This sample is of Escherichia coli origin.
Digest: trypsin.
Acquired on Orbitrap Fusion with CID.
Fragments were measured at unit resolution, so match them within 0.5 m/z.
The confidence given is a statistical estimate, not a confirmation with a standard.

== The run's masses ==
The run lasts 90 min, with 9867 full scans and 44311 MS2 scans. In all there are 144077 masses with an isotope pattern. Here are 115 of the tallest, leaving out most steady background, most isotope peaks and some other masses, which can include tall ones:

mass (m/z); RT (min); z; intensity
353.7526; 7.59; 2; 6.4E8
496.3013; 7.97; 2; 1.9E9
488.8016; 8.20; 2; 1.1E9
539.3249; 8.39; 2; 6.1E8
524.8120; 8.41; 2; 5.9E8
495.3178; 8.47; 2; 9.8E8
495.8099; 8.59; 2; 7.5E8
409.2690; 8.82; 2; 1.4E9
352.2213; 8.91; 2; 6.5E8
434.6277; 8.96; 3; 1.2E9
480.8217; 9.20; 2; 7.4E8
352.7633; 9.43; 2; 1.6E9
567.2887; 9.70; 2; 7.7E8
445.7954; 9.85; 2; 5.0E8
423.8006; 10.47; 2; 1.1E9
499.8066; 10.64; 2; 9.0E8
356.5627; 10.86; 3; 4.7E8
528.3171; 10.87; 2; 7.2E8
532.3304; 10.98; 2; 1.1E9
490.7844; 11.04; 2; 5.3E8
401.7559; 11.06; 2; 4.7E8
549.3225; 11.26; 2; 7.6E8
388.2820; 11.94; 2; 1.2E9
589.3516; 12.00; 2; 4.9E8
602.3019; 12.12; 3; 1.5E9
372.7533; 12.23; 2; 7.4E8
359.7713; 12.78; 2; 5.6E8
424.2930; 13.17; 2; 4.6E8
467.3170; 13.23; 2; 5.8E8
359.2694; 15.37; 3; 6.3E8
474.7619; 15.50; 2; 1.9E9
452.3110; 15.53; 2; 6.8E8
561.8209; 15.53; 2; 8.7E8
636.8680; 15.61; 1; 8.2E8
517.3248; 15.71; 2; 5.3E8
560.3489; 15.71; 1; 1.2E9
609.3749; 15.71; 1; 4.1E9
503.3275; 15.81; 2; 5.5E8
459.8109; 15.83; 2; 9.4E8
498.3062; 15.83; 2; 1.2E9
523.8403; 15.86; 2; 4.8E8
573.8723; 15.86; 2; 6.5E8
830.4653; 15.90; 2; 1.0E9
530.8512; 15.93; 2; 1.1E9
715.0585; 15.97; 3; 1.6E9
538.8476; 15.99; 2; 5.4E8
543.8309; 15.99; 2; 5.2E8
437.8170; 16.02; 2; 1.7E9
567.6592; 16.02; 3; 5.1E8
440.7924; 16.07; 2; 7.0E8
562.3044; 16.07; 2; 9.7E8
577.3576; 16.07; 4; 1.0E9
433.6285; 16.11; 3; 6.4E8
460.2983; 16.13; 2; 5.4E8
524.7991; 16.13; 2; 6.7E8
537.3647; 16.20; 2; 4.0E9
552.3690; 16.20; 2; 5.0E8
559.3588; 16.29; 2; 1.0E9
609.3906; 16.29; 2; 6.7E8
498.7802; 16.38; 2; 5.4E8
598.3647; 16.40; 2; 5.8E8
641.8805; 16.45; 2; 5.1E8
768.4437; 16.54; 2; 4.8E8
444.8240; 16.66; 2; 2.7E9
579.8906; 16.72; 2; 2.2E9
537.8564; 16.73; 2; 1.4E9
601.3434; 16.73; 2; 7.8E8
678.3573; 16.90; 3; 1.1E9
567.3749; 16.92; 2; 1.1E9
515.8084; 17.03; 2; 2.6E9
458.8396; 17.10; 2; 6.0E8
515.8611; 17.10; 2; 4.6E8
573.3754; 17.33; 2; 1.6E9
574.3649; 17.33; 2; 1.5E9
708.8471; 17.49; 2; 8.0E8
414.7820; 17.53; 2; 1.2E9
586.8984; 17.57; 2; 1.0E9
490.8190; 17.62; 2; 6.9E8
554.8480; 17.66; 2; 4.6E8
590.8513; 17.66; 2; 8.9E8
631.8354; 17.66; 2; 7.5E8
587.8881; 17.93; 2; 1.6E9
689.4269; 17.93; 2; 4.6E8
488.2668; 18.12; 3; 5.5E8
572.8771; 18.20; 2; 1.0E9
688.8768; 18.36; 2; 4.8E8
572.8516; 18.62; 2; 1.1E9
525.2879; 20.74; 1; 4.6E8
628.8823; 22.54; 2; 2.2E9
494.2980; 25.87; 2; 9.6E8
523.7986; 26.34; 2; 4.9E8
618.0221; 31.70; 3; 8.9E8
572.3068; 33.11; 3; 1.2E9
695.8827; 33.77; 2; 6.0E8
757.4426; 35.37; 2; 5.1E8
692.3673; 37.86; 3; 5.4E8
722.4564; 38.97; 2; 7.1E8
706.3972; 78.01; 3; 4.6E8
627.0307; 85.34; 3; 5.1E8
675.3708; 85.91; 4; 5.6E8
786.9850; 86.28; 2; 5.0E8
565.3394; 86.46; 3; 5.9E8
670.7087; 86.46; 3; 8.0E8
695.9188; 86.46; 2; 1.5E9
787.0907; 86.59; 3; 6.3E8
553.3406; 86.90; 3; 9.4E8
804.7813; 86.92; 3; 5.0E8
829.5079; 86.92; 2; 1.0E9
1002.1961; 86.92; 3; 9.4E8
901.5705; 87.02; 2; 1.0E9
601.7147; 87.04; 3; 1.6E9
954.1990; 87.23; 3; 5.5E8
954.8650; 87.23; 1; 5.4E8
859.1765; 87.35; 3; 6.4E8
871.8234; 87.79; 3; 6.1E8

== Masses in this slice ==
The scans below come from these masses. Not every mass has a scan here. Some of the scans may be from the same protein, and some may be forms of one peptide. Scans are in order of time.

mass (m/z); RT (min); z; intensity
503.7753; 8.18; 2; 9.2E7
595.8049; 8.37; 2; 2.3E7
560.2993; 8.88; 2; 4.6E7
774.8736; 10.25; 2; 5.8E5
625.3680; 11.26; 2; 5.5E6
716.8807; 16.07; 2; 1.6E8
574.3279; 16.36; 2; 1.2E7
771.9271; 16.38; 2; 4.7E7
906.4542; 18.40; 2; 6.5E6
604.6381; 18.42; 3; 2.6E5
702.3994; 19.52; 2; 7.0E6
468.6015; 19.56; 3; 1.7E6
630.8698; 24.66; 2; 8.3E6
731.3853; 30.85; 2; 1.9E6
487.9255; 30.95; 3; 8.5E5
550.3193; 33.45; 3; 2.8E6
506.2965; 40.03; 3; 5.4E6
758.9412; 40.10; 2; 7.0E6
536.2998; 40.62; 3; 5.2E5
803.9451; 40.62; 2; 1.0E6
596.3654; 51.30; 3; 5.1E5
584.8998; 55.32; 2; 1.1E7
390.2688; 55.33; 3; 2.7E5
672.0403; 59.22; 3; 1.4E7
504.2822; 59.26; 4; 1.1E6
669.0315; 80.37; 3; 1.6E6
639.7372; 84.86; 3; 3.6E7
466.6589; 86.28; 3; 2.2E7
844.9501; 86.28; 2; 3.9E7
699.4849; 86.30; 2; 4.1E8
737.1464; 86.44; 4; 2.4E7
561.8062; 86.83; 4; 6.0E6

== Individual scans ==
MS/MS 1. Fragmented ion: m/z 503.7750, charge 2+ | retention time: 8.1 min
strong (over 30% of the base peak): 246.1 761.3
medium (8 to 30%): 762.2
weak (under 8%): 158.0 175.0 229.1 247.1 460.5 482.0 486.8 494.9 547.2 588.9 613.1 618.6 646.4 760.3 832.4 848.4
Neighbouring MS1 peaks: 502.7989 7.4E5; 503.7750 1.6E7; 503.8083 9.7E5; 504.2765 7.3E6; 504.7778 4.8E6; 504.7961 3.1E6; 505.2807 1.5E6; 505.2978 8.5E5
Marked peaks: 175.0 [y1] | 229.1 [y2-17] | 246.1 [y2] | 494.9 [precursor-18^2] | 547.2 [b3] | 646.4 [b4] | 761.3 [b5] | 762.2 [b5 iso1] | 832.4 [b6]
Putative IDs:
1. [TMT6plex]-STEVDAR - 99%
From: Transaldolase B (talB, P0A871) (or a close relative)

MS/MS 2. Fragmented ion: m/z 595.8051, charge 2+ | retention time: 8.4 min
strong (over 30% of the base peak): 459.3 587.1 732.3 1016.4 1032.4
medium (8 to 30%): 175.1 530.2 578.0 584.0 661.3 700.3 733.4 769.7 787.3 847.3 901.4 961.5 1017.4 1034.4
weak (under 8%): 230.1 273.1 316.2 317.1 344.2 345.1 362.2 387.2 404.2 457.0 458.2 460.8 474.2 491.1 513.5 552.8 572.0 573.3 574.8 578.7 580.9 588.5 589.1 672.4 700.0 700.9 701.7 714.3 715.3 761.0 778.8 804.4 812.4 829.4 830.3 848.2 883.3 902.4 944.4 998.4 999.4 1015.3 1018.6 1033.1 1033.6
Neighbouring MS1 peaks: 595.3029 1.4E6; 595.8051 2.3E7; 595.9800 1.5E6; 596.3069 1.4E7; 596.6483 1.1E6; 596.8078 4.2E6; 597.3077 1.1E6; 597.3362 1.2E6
Marked peaks: 175.1 [y1] | 273.1 [y2-17] | 316.2 [a1] | 344.2 [b1] | 387.2 [y3-17] | 404.2 [y3] | 459.3 [b2] | 474.2 [y4-17] | 491.1 [y4] | 530.2 [b3] | 661.3 [y6] | 672.4 [a5] | 700.3 [b5] | 714.3 [y7-18] | 715.3 [y7-17] | 732.3 [y7] | 733.4 [y7 iso1] | 787.3 [b6] | 829.4 [y8-18] | 847.3 [y8] | 848.2 [y8 iso1] | 901.4 [b7] | 902.4 [b7 iso1] | 998.4 [b8-18] | 999.4 [b8-17] | 1016.4 [b8] | 1017.4 [b8 iso1]
Putative IDs:
1. [TMT6plex]-NDAGISNDR - 99%
From: Transaldolase B (talB, P0A871)

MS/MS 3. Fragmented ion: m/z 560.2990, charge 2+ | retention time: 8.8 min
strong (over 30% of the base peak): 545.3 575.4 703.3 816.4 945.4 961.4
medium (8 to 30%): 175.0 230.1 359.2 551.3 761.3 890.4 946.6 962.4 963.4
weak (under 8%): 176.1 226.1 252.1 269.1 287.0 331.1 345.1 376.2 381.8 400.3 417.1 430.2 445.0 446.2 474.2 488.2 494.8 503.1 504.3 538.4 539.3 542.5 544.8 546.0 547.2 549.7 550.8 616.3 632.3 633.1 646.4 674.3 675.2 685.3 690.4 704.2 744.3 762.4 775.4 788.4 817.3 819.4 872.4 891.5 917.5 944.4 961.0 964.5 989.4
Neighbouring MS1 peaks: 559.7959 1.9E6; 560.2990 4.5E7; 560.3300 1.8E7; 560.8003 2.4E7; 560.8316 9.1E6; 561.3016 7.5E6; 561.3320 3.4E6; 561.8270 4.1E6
Marked peaks: 175.0 [y1] | 287.0 [y2-17] | 331.1 [a1] | 359.2 [b1] | 400.3 [y3-17] | 417.1 [y3] | 446.2 [b2] | 545.3 [y5] | 547.2 [a3] | 551.3 [precursor-18^2] | 575.4 [b3] | 632.3 [b4] | 633.1 [b4 iso1] | 674.3 [y6] | 685.3 [b5-18] | 703.3 [b5] | 704.2 [b5 iso1] | 744.3 [y7-17] | 761.3 [y7] | 762.4 [y7 iso1] | 788.4 [a6] | 816.4 [b6] | 817.3 [b6 iso1] | 917.5 [a7] | 945.4 [b7] | 946.6 [b7 iso1]
Putative IDs:
1. [TMT6plex]-ESEGAIER - 99%
From: Transaldolase B (talB, P0A871)

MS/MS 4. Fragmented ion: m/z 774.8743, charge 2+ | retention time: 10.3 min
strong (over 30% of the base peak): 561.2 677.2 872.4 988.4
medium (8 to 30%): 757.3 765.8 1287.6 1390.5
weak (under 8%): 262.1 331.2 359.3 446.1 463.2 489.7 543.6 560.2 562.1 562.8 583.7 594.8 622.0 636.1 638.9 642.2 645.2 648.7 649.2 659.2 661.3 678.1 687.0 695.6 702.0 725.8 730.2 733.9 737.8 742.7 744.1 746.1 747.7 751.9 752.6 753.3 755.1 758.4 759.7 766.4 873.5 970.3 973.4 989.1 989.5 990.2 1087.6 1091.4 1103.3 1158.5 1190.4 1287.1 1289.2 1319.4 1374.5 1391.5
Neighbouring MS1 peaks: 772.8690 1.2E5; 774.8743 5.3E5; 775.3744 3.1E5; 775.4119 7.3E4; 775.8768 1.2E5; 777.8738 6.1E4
Marked peaks: 262.1 [y2] | 331.2 [a1] | 561.2 [b3] | 562.1 [b3 iso1] | 677.2 [y6] | 678.1 [y6 iso1] | 757.3 [b5] | 758.4 [b5 iso1] | 765.8 [precursor-18^2] | 872.4 [b6] | 970.3 [y9-18] | 988.4 [y9] | 1103.3 [y10] | 1158.5 [b9] | 1190.4 [y11] | 1287.6 [b10]
Putative IDs:
1. [TMT6plex]-ESDPVDTNAESR - 99%
From: Periplasmic beta-glucosidase (bglX, P33363)

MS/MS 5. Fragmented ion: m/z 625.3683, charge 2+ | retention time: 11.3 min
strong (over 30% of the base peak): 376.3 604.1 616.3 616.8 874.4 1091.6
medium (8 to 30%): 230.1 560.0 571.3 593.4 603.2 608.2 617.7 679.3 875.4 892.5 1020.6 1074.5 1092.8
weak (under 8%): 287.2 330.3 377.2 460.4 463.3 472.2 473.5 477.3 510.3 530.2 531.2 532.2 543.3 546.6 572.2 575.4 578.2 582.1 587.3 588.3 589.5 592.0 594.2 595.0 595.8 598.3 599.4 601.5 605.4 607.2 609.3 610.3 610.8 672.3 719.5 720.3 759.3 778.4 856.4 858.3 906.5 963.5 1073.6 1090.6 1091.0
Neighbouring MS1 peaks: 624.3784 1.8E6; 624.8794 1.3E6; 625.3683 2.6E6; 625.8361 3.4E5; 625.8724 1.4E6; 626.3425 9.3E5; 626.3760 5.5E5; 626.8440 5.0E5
Marked peaks: 287.2 [b1] | 330.3 [a2] | 376.3 [y1] | 377.2 [y1 iso1] | 472.2 [b3] | 543.3 [a4] | 571.3 [b4] | 572.2 [b4 iso1] | 578.2 [y3] | 616.3 [precursor-18^2] | 672.3 [b5] | 679.3 [y4] | 759.3 [b6] | 778.4 [y5] | 856.4 [b7-18] | 874.4 [b7] | 892.5 [y6] | 963.5 [y7]
Putative IDs:
1. [TMT6plex]-GANVTSDK[TMT6plex] - 99%
From: Periplasmic beta-glucosidase (bglX, P33363)

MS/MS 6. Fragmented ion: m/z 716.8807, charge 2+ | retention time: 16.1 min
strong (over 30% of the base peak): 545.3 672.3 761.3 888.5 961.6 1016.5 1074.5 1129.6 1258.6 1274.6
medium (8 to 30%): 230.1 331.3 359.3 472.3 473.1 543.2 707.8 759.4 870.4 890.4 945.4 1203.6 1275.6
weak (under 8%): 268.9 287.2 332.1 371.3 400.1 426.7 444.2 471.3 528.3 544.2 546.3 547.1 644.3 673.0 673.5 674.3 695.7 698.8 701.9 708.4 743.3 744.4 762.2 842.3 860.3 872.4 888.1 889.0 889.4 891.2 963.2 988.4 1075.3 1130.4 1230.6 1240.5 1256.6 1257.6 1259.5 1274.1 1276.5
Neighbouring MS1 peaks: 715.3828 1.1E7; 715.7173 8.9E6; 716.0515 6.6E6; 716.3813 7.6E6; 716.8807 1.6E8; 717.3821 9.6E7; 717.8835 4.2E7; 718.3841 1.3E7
Compared with scan 3, the neutral mass is about 313.16 Da heavier. The peaks in common include scan 3's b1, y5, y6 and y7. Shifted by that mass: that scan's b2 to 759.4 (b5 here), b3 to 888.5 (b6 here), b4 to 945.4 (b7 here), b5 to 1016.5 (b8 here), b6 to 1129.6 (b9 here).
Marked peaks: 287.2 [y2-17] | 331.3 [a1] | 359.3 [b1] | 400.1 [y3-17] | 444.2 [a2] | 472.3 [b2] | 528.3 [y5-17] | 543.2 [b3] | 544.2 [b3 iso1] | 545.3 [y5] | 546.3 [y5 iso1] | 644.3 [a4] | 672.3 [b4] | 674.3 [y6] | 707.8 [precursor-18^2] | 743.3 [y7-18] | 744.4 [y7-17] | 759.4 [b5] | 761.3 [y7] | 762.2 [y7 iso1] | 860.3 [a6] | 870.4 [b6-18] | 872.4 [y8-18] | 888.5 [b6] | 890.4 [y8] | 945.4 [b7] | 961.6 [y9] | 988.4 [a8] | 1016.5 [b8] | 1074.5 [y10] | 1075.3 [y10 iso1] | 1129.6 [b9] | 1130.4 [b9 iso1] | 1230.6 [a10] | 1240.5 [b10-18] | 1258.6 [b10] | 1259.5 [b10 iso1]
Putative IDs:
1. [TMT6plex]-ELAESEGAIER - 99%
From: Transaldolase B (talB, P0A871)

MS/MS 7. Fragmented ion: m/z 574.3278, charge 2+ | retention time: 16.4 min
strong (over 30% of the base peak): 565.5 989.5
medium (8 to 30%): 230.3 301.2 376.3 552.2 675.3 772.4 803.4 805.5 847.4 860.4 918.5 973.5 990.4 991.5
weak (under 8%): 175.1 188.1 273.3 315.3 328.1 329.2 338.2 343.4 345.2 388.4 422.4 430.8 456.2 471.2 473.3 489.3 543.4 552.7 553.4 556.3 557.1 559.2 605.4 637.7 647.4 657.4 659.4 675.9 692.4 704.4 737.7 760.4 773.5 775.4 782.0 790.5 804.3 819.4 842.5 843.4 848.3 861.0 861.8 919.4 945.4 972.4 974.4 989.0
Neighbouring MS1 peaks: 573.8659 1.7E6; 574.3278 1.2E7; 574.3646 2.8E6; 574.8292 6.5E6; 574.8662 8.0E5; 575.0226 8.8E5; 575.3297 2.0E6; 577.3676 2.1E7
Marked peaks: 175.1 [y1] | 273.3 [a1] | 301.2 [b1] | 328.1 [y3-17] | 345.2 [y3] | 388.4 [b2] | 456.2 [y4-17] | 471.2 [b3-18] | 473.3 [y4] | 489.3 [b3] | 565.5 [precursor-18^2] | 657.4 [b4-18] | 659.4 [y5] | 675.3 [b4] | 760.4 [y6] | 775.4 [a5] | 803.4 [b5] | 804.3 [b5 iso1] | 842.5 [b6-18] | 843.4 [b6-17] | 847.4 [y7] | 848.3 [y7 iso1] | 860.4 [b6] | 973.5 [b7] | 974.4 [b7 iso1]
Putative IDs:
1. [TMT6plex]-ASTWQGIR - 99%
From: Transaldolase B (talB, P0A871)

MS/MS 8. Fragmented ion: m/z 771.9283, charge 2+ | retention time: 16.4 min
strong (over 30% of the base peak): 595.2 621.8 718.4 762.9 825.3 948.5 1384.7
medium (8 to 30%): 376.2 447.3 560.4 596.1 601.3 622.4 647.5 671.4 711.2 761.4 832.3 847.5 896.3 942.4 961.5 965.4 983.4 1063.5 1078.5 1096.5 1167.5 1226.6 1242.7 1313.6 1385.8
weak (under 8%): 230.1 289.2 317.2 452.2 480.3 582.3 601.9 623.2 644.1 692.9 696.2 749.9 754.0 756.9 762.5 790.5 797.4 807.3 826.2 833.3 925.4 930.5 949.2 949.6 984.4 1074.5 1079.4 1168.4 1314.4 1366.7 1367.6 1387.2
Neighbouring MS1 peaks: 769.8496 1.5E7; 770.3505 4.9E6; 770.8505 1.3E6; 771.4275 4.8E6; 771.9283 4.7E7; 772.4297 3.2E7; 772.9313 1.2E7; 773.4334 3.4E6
Marked peaks: 289.2 [a1] | 317.2 [b1] | 376.2 [y1] | 447.3 [y2] | 452.2 [a2] | 480.3 [b2] | 560.4 [y3] | 595.2 [b3] | 596.1 [b3 iso1] | 647.5 [y4] | 696.2 [b4] | 718.4 [y5] | 762.9 [precursor-18^2] | 797.4 [a5] | 807.3 [b5-18] | 825.3 [b5] | 826.2 [b5 iso1] | 847.5 [y6] | 896.3 [b6] | 930.5 [y7-18] | 948.5 [y7] | 965.4 [b7-18] | 983.4 [b7] | 984.4 [b7 iso1] | 1063.5 [y8] | 1078.5 [b8-18] | 1079.4 [b8-18 iso1] | 1096.5 [b8] | 1167.5 [b9] | 1168.4 [b9 iso1] | 1226.6 [y9]
Putative IDs:
1. [TMT6plex]-SYDTEASIAK[TMT6plex] - 99%
From: Transaldolase B (talB, P0A871)

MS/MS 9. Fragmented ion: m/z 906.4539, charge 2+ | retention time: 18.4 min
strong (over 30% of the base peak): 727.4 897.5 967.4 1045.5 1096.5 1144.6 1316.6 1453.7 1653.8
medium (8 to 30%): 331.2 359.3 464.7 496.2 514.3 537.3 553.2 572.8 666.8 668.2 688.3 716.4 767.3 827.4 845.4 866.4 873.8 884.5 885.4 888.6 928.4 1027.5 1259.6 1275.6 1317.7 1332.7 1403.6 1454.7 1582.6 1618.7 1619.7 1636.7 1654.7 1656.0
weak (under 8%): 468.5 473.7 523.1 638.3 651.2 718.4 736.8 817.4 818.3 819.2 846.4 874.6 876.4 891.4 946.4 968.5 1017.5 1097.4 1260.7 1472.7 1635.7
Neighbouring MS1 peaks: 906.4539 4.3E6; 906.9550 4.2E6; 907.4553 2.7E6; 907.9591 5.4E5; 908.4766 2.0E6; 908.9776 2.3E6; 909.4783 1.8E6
Marked peaks: 331.2 [a1] | 359.3 [b1] | 496.2 [b2] | 523.1 [b7^2] | 537.3 [y5] | 553.2 [b3] | 572.8 [b8^2] | 638.3 [b9^2] | 651.2 [y6-17] | 666.8 [b10^2] | 668.2 [y6] | 688.3 [a4] | 716.4 [b4] | 718.4 [y13-18^2] | 727.4 [y13^2] | 767.3 [y7] | 817.4 [a5] | 827.4 [b5-18] | 845.4 [b5] | 846.4 [b5 iso1] | 866.4 [y8] | 897.5 [precursor-18^2] | 928.4 [b6-18] | 946.4 [b6] | 967.4 [y9] | 968.5 [y9 iso1] | 1017.5 [a7] | 1027.5 [b7-18] | 1045.5 [b7] | 1096.5 [y10] | 1097.4 [y10 iso1] | 1144.6 [b8] | 1259.6 [y11] | 1260.7 [y11 iso1] | 1275.6 [b9] | 1316.6 [y12] | 1317.7 [y12 iso1] | 1332.7 [b10] | 1403.6 [b11] | 1453.7 [y13] | 1454.7 [y13 iso1] | 1472.7 [b12-18]
Putative IDs:
1. [TMT6plex]-EHGYETVVMGASFR - 99%
From: Transaldolase B (talB, P0A871)

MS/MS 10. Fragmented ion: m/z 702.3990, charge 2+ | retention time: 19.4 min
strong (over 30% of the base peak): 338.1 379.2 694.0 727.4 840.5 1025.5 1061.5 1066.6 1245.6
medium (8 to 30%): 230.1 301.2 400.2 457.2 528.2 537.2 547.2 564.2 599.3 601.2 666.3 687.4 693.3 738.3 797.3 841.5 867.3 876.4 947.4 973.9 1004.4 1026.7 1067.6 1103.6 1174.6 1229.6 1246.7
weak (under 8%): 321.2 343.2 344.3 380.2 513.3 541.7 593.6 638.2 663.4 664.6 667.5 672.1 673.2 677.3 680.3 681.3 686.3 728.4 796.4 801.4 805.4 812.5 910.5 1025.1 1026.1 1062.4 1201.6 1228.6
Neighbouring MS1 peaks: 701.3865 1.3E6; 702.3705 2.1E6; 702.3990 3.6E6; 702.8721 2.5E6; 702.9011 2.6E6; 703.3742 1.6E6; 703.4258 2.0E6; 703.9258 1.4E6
Marked peaks: 321.2 [y2-17] | 338.1 [y2] | 343.2 [b1] | 457.2 [b2] | 528.2 [b3] | 547.2 [y4-17] | 564.2 [y4] | 599.3 [b4] | 677.3 [y5] | 693.3 [precursor-18^2] | 727.4 [b5] | 728.4 [b5 iso1] | 805.4 [y6] | 812.5 [a6] | 840.5 [b6] | 841.5 [b6 iso1] | 876.4 [y7] | 947.4 [y8] | 1061.5 [y9] | 1062.4 [y9 iso1] | 1066.6 [b8] | 1067.6 [b8 iso1] | 1201.6 [a9] | 1229.6 [b9]
Putative IDs:
1. [TMT6plex]-LNAAQIPEYR - 99%
From: Transaldolase B (talB, P0A871)

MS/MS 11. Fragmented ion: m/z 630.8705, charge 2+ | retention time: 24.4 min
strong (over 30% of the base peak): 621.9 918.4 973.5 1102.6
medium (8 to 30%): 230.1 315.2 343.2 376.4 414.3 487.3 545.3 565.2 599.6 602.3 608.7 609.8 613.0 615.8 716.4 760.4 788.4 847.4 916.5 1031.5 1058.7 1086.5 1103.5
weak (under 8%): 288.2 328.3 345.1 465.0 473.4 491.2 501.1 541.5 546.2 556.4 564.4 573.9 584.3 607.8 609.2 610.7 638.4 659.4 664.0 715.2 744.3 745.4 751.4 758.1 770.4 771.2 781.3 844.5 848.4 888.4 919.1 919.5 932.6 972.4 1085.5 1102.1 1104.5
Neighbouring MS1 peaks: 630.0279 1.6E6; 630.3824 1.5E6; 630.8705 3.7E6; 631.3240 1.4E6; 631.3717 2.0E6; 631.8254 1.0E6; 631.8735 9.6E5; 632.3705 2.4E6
Compared with scan 7, this peptide measures about 113.09 Da heavier. Shared peaks include scan 7's y3, y5, y6 and y7. Moved by the same mass: that scan's b1 to 414.3 (b2 here), b3 to 602.3 (b4 here), b4 to 788.4 (b5 here), b5 to 916.5 (b6 here), b6 to 973.5 (b7 here).
Marked peaks: 288.2 [y2] | 315.2 [a1] | 328.3 [y3-17] | 343.2 [b1] | 345.1 [y3] | 414.3 [b2] | 584.3 [b4-18] | 602.3 [b4] | 621.9 [precursor-18^2] | 659.4 [y5] | 760.4 [y6] | 770.4 [b5-18] | 788.4 [b5] | 847.4 [y7] | 848.4 [y7 iso1] | 916.5 [b6] | 918.4 [y8] | 973.5 [b7] | 1086.5 [b8]
Putative IDs:
1. [TMT6plex]-LASTWQGIR - 99%
From: Transaldolase B (talB, P0A871)

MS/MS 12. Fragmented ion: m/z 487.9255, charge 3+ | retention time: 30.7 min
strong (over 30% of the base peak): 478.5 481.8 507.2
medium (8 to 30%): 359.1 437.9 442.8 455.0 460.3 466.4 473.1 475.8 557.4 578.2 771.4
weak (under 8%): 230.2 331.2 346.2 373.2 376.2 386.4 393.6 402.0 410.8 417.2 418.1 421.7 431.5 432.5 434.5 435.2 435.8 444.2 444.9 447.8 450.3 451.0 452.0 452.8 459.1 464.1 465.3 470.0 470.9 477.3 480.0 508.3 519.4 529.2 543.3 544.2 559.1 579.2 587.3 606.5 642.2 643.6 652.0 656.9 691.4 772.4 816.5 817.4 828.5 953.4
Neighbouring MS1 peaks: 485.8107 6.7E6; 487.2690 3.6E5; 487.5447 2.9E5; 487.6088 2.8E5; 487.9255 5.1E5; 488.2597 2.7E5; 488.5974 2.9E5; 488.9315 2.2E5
Marked peaks: 346.2 [y6^2] | 410.8 [y7^2] | 442.8 [b6^2] | 450.3 [y3] | 478.5 [b7^2] | 481.8 [precursor-18^3] | 507.2 [y4] | 508.3 [y4 iso1] | 529.2 [b3] | 578.2 [y5] | 579.2 [y5 iso1] | 691.4 [y6] | 771.4 [b5] | 772.4 [b5 iso1]
Putative IDs:
1. [TMT6plex]-GEILELAGC[Carbamidomethyl]DR - 99%
From: Transaldolase B (talB, P0A871)

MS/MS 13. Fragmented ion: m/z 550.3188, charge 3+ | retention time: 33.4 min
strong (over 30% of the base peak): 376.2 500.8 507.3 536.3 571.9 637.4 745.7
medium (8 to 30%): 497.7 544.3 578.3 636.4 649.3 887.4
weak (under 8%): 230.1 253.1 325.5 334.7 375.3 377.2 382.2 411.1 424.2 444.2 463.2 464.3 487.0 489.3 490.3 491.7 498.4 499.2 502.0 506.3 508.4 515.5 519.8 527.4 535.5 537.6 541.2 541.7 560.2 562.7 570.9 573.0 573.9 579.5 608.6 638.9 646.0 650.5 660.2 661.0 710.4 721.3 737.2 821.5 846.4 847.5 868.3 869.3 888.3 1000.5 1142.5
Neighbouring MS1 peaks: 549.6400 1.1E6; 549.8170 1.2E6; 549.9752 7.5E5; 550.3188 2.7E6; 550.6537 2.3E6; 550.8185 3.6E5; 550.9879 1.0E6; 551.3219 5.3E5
Marked peaks: 376.2 [y1] | 377.2 [y1 iso1] | 444.2 [b7^2] | 489.3 [y2-18] | 500.8 [b8^2] | 507.3 [y2] | 508.4 [y2 iso1] | 527.4 [b9-18^2] | 536.3 [b9^2] | 544.3 [precursor-18^3] | 571.9 [b10^2] | 578.3 [y3] | 579.5 [y3 iso1] | 637.4 [b11^2] | 649.3 [y4] | 650.5 [y4 iso1] | 661.0 [y11^2] | 887.4 [b7] | 888.3 [b7 iso1] | 1000.5 [b8]
Putative IDs:
1. [TMT6plex]-VVADTGDIAAMK[TMT6plex] - 99%
From: Transaldolase B (talB, P0A871)

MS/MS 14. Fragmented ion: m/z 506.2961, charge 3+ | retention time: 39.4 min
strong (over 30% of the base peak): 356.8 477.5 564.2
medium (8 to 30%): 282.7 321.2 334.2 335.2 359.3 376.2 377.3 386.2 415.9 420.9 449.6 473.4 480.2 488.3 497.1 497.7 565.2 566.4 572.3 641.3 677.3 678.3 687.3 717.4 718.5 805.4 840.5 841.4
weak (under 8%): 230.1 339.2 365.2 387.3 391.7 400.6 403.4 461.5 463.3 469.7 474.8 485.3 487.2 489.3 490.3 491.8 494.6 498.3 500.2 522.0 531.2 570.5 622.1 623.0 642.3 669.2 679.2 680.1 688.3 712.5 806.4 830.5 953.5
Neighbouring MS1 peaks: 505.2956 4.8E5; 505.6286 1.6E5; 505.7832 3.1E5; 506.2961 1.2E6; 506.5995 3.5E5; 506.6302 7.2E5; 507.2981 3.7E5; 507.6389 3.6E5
Against scan 10, the neutral mass is about 113.08 Da heavier. The peaks in common include scan 10's y4, y5 and y6. Shifted by that mass: scan 10's b3 to 641.3 (b4 here), b4 to 712.5 (b5 here), b5 to 840.5 (b6 here), b6 to 953.5 (b7 here).
Marked peaks: 282.7 [y4^2] | 339.2 [y5^2] | 356.8 [b5^2] | 403.4 [y6^2] | 420.9 [b6^2] | 477.5 [b7^2] | 531.2 [y9^2] | 564.2 [y4] | 565.2 [y4 iso1] | 641.3 [b4] | 642.3 [b4 iso1] | 677.3 [y5] | 712.5 [b5] | 805.4 [y6] | 806.4 [y6 iso1] | 840.5 [b6] | 841.4 [b6 iso1] | 953.5 [b7]
Putative IDs:
1. [TMT6plex]-ILNAAQIPEYR - 99%
From: Transaldolase B (talB, P0A871)

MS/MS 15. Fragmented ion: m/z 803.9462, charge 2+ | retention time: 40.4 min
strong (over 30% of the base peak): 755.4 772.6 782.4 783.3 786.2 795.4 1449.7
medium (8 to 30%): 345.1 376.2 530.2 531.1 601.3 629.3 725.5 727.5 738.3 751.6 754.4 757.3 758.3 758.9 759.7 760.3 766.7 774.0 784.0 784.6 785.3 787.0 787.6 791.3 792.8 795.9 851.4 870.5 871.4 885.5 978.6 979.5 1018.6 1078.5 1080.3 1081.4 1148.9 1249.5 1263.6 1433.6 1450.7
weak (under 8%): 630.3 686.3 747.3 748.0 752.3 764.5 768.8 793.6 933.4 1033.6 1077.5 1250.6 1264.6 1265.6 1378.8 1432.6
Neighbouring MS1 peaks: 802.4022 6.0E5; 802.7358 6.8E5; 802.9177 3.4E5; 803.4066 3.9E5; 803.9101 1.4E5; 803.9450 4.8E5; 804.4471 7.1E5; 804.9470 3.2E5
Marked peaks: 345.1 [b1] | 530.2 [b3] | 601.3 [a4] | 629.3 [b4] | 686.3 [b5] | 757.3 [b6] | 758.3 [b6 iso1] | 795.4 [precursor-18^2] | 870.5 [b7] | 978.6 [y9] | 1077.5 [y10] | 1432.6 [b12]
Putative IDs:
1. [TMT6plex]-DGQVGAIFNTVTR - 90%
From: Periplasmic beta-glucosidase (bglX, P33363)

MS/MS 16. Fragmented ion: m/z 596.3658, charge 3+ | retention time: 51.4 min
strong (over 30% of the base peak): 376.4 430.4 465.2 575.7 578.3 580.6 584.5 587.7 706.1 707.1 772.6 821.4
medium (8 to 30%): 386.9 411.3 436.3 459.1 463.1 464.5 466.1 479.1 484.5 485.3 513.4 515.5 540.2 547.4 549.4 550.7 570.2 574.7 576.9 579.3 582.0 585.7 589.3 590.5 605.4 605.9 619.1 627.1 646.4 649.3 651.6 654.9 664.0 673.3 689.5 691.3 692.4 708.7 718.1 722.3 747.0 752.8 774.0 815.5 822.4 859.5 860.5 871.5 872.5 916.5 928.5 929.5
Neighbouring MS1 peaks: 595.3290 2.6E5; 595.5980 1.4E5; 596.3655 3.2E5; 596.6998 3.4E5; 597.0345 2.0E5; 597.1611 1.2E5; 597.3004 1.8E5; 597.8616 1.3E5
Marked peaks: 376.4 [y1] | 430.4 [y6^2] | 436.3 [b7^2] | 465.2 [b8^2] | 513.4 [b9^2] | 578.3 [y3] | 605.4 [b11^2] | 649.3 [y4] | 673.3 [b5] | 859.5 [y6] | 860.5 [y6 iso1] | 871.5 [b7] | 916.5 [y7] | 928.5 [b8]
Putative IDs:
1. [TMT6plex]-SATIAVVGPLADSK[TMT6plex] - 99%
From: Periplasmic beta-glucosidase (bglX, P33363)

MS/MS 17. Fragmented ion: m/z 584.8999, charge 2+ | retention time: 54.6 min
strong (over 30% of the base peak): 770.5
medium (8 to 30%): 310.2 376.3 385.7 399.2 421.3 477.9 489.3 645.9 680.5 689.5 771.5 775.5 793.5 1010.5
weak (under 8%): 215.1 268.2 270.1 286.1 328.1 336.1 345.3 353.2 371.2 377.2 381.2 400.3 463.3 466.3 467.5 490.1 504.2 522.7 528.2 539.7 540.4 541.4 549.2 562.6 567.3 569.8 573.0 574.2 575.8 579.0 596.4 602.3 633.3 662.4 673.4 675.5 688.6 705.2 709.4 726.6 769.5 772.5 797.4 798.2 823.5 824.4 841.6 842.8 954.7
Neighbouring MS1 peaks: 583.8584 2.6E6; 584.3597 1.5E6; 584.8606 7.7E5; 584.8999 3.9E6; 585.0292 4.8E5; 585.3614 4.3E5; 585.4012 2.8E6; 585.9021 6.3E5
Marked peaks: 215.1 [b2] | 310.2 [b3-18] | 328.1 [b3] | 371.2 [a4] | 376.3 [y1] | 377.2 [y1 iso1] | 381.2 [b4-18] | 385.7 [y5^2] | 399.2 [b4] | 400.3 [b4 iso1] | 421.3 [y6^2] | 477.9 [y7^2] | 489.3 [y2] | 567.3 [b6] | 575.8 [precursor-18^2] | 602.3 [y3] | 662.4 [b7-18] | 673.4 [y4] | 680.5 [b7] | 770.5 [y5] | 771.5 [y5 iso1] | 775.5 [b8-18] | 793.5 [b8] | 824.4 [y6-17] | 841.6 [y6] | 954.7 [y7]
Putative IDs:
1. LTIAPALLK[TMT6plex] - 99%
From: Transaldolase B (talB, P0A871)

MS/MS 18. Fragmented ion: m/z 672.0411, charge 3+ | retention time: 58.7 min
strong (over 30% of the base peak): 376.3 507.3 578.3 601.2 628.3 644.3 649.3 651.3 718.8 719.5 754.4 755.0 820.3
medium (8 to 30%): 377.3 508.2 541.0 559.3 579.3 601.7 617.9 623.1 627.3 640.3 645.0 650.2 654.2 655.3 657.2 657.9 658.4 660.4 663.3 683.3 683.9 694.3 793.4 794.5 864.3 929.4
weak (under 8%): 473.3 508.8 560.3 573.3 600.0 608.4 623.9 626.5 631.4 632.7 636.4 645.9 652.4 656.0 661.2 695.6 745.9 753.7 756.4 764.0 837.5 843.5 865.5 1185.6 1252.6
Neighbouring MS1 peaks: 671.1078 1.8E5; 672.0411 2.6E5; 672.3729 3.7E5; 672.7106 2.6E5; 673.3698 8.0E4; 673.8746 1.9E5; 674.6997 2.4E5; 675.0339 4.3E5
Relative to scan 13, this peptide measures about 365.17 Da heavier. Shared peaks include scan 13's y1, y2, y3 and y4. Shifted by that mass, divided by the ion's charge: that scan's b7 to 1252.6 (b10 here), b8^2 to 683.3 (b11^2 here), b9^2 to 718.8 (b12^2 here), b10^2 to 754.4 (b13^2 here), b11^2 to 820.3 (b14^2 here).
Marked peaks: 376.3 [y1] | 377.3 [y1 iso1] | 507.3 [y2] | 508.2 [y2 iso1] | 541.0 [b8^2] | 578.3 [y3] | 579.3 [y3 iso1] | 617.9 [b10-18^2] | 631.4 [y4-18] | 649.3 [y4] | 683.3 [b11^2] | 694.3 [b4] | 718.8 [b12^2] | 754.4 [b13^2] | 793.4 [b5] | 794.5 [b5 iso1] | 820.3 [b14^2] | 864.3 [b6] | 865.5 [b6 iso1] | 1252.6 [b10]
Putative IDs:
1. [TMT6plex]-YTTVVADTGDIAAMK[TMT6plex] - 90%
From: Transaldolase B (talB, P0A871)

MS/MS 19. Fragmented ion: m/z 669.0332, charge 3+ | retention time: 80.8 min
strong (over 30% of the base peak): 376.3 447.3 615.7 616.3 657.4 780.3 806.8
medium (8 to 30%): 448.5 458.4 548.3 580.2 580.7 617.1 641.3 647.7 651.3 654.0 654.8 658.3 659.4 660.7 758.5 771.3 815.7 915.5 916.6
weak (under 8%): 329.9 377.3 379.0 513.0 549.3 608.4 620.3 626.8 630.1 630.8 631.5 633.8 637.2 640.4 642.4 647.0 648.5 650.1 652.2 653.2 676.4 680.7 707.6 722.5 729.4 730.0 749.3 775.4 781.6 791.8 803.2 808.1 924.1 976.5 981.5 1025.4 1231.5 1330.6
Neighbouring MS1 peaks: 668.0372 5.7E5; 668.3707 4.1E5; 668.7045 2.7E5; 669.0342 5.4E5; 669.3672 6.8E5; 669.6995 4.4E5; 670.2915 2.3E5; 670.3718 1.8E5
Marked peaks: 376.3 [y1] | 377.3 [y1 iso1] | 447.3 [y2] | 458.4 [b6^2] | 548.3 [y3] | 549.3 [y3 iso1] | 580.2 [b8^2] | 616.3 [b9^2] | 676.4 [y4] | 729.4 [b11^2] | 758.5 [y5-17] | 771.3 [b12-18^2 or b12-17^2] | 775.4 [y5] | 780.3 [b12^2] | 806.8 [b13-18^2] | 815.7 [b13^2] | 915.5 [b6]
Putative IDs:
1. [TMT6plex]-SPQEMIDEAVQTAK[TMT6plex] - 90%
From: Periplasmic beta-glucosidase (bglX, P33363)

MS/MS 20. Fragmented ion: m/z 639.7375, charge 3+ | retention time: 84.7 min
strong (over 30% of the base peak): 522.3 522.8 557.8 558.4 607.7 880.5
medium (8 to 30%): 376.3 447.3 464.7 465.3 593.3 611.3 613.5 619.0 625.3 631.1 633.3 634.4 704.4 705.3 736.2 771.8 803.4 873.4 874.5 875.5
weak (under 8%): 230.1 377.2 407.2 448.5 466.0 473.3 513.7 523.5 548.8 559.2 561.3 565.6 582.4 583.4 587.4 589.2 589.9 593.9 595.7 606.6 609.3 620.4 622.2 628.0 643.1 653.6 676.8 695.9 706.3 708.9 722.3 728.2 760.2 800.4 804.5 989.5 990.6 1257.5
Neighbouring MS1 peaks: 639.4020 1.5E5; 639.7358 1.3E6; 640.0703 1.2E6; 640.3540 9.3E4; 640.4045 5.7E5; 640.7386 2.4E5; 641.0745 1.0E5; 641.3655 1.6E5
Marked peaks: 376.3 [y1] | 377.2 [y1 iso1] | 407.2 [b3^2] | 447.3 [y2] | 448.5 [y2 iso1] | 464.7 [b4^2] | 522.3 [b5^2] | 548.8 [b6-18^2] | 557.8 [b6^2] | 587.4 [b1] | 607.7 [b7^2] | 609.3 [y9^2] | 633.3 [y3] | 634.4 [y3 iso1] | 643.1 [b8^2] | 704.4 [y4] | 705.3 [y4 iso1] | 736.2 [b9^2] | 771.8 [b10^2] | 803.4 [y5] | 804.5 [y5 iso1] | 989.5 [y7]
Putative IDs:
1. [TMT6plex]-K[TMT6plex]LIDDAVAWAK[TMT6plex] - 99%
From: Transaldolase B (talB, P0A871)

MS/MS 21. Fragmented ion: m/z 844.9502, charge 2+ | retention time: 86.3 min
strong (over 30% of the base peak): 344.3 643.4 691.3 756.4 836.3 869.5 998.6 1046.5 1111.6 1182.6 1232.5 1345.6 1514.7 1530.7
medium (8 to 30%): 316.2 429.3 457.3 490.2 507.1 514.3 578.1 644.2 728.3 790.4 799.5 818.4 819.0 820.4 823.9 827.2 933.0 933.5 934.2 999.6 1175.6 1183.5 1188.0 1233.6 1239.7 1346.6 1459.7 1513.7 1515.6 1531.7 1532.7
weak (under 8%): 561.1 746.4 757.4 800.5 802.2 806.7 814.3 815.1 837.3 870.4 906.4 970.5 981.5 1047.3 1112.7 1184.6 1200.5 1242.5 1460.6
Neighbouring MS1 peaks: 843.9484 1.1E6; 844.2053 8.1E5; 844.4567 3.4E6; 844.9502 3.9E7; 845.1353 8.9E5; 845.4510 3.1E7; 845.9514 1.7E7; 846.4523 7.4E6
Against scan 12, this peptide measures about 227.13 Da heavier. The peaks in common include scan 12's y4, y5 and y6. Moved by the same mass: scan 12's b3 to 756.4 (b5 here), b5 to 998.6 (b7 here).
Marked peaks: 316.2 [a1] | 344.3 [b1] | 429.3 [a2] | 457.3 [b2] | 490.2 [y4-17] | 507.1 [y4] | 514.3 [b3] | 561.1 [y5-17] | 578.1 [y5] | 643.4 [b4] | 644.2 [b4 iso1] | 691.3 [y6] | 728.3 [a5] | 756.4 [b5] | 757.4 [b5 iso1] | 802.2 [y7-18] | 820.4 [y7] | 836.3 [precursor-18^2] | 869.5 [b6] | 870.4 [b6 iso1] | 933.5 [y8] | 970.5 [a7] | 981.5 [b7-17] | 998.6 [b7] | 999.6 [b7 iso1] | 1046.5 [y9] | 1047.3 [y9 iso1] | 1111.6 [b8] | 1112.7 [b8 iso1] | 1175.6 [y10] | 1182.6 [b9] | 1183.5 [b9 iso1] | 1232.5 [y11] | 1233.6 [y11 iso1] | 1239.7 [b10] | 1345.6 [y12] | 1346.6 [y12 iso1] | 1514.7 [b12] | 1515.6 [b12 iso1]
Putative IDs:
1. [TMT6plex]-NIGEILELAGC[Carbamidomethyl]DR - 99%
From: Transaldolase B (talB, P0A871)

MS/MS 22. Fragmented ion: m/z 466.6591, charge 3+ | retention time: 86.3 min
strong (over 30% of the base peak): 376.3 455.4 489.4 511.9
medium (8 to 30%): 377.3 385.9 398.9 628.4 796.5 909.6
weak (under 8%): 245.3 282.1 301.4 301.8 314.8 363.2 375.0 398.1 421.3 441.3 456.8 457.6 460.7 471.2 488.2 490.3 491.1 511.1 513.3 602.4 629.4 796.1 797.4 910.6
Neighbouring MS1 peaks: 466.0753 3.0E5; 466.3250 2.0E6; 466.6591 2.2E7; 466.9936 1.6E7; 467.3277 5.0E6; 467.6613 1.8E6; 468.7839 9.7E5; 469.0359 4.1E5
Against scan 17, the neutral mass is about 229.17 Da heavier. The peaks in common include that scan's y1, y2, y3 and y5^2. Shifted by that mass: scan 17's b4 to 628.4, b6 to 796.5, b7 to 909.6.
Marked peaks: 301.8 [y3^2] | 363.2 [b5^2] | 376.3 [y1] | 377.3 [y1 iso1] | 385.9 [y5^2] | 398.9 [b6^2] | 455.4 [b7^2] | 460.7 [precursor-18^3] | 489.4 [y2] | 490.3 [y2 iso1] | 511.9 [b8^2] | 602.4 [y3] | 628.4 [b4] | 629.4 [b4 iso1] | 796.5 [b6] | 797.4 [b6 iso1] | 909.6 [b7] | 910.6 [b7 iso1]
Putative IDs:
1. [TMT6plex]-LTIAPALLK[TMT6plex] - 99%
From: Transaldolase B (talB, P0A871)

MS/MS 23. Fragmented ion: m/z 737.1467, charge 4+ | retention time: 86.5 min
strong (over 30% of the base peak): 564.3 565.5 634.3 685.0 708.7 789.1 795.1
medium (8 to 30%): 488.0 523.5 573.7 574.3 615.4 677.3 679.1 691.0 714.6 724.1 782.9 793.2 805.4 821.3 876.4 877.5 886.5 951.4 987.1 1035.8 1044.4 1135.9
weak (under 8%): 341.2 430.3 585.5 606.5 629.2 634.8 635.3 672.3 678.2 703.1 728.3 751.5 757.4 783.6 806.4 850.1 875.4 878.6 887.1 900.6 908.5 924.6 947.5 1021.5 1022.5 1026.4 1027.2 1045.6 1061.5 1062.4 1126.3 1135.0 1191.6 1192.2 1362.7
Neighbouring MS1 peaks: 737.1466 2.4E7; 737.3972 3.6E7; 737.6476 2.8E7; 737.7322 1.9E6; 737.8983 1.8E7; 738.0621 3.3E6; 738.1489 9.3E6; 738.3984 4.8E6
Relative to scan 14, the neutral mass is about 1428.69 Da heavier. Shared peaks include scan 14's y4, y5 and y6. Moved by the same mass, divided by the ion's charge: that scan's b6^2 to 1135.0 (b19^2 here), b7^2 to 1191.6 (b20^2 here).
Marked peaks: 564.3 [y4] | 565.5 [y4 iso1] | 573.7 [b8^2] | 634.3 [b3] | 677.3 [y5] | 678.2 [y5 iso1] | 793.2 [y14^2] | 805.4 [y6] | 806.4 [y6 iso1] | 850.1 [y15^2] | 876.4 [y7] | 886.5 [b14^2] | 900.6 [y16^2] | 947.5 [y8] | 951.4 [y17^2] | 1044.4 [y19^2 or y9-17] | 1061.5 [y9] | 1062.4 [y9 iso1] | 1135.0 [b19^2] | 1191.6 [b20^2]
Putative IDs:
1. [TMT6plex]-LYQPQDATTNPSLILNAAQIPEYR - 99%
From: Transaldolase B (talB, P0A871)

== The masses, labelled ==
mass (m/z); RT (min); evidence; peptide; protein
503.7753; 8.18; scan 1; [TMT6plex]-STEVDAR; talB (or a close relative)
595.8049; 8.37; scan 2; [TMT6plex]-NDAGISNDR; talB
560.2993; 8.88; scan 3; [TMT6plex]-ESEGAIER; talB
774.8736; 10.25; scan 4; [TMT6plex]-ESDPVDTNAESR; bglX
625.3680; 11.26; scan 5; [TMT6plex]-GANVTSDK[TMT6plex]; bglX
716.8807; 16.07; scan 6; [TMT6plex]-ELAESEGAIER; talB
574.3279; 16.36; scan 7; [TMT6plex]-ASTWQGIR; talB
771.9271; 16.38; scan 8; [TMT6plex]-SYDTEASIAK[TMT6plex]; talB
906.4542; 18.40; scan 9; [TMT6plex]-EHGYETVVMGASFR; talB
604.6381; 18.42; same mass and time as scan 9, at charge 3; [TMT6plex]-EHGYETVVMGASFR; talB
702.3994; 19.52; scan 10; [TMT6plex]-LNAAQIPEYR; talB
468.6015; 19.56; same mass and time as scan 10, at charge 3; [TMT6plex]-LNAAQIPEYR; talB
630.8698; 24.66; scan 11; [TMT6plex]-LASTWQGIR; talB
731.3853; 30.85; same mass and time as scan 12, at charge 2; [TMT6plex]-GEILELAGC[Carbamidomethyl]DR; talB
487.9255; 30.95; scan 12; [TMT6plex]-GEILELAGC[Carbamidomethyl]DR; talB
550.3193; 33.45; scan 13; [TMT6plex]-VVADTGDIAAMK[TMT6plex]; talB
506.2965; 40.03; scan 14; [TMT6plex]-ILNAAQIPEYR; talB
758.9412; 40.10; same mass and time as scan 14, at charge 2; [TMT6plex]-ILNAAQIPEYR; talB
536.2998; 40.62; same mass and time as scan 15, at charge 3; [TMT6plex]-DGQVGAIFNTVTR; bglX
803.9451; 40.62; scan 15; [TMT6plex]-DGQVGAIFNTVTR; bglX
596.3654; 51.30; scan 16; [TMT6plex]-SATIAVVGPLADSK[TMT6plex]; bglX
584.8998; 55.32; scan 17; LTIAPALLK[TMT6plex]; talB
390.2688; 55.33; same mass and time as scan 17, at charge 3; LTIAPALLK[TMT6plex]; talB
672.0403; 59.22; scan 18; [TMT6plex]-YTTVVADTGDIAAMK[TMT6plex]; talB
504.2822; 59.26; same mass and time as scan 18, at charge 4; [TMT6plex]-YTTVVADTGDIAAMK[TMT6plex]; talB
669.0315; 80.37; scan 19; [TMT6plex]-SPQEMIDEAVQTAK[TMT6plex]; bglX
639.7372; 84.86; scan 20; [TMT6plex]-K[TMT6plex]LIDDAVAWAK[TMT6plex]; talB
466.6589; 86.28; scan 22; [TMT6plex]-LTIAPALLK[TMT6plex]; talB
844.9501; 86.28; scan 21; [TMT6plex]-NIGEILELAGC[Carbamidomethyl]DR; talB
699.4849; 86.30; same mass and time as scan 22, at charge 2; [TMT6plex]-LTIAPALLK[TMT6plex]; talB
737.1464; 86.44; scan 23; [TMT6plex]-LYQPQDATTNPSLILNAAQIPEYR; talB
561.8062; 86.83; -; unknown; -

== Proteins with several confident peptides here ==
- Scans 1, 2, 3, 6, 7, 8, 9, 10, 11, 12, 13, 14, 17, 18, 20, 21, 22 and 23: 17 peptides of Transaldolase B (talB, P0A871). These scans cover residues 11-60, 94-100, 102-111, 120-128, 133-141 and 215-261 of its 317 residues. 1 of the peptides could also come from a close relative.
- Scans 4, 5, 15, 16 and 19: 5 peptides of Periplasmic beta-glucosidase (bglX, P33363). These scans cover residues 74-86, 370-381, 410-423, 461-468 and 487-500 of its 765 residues.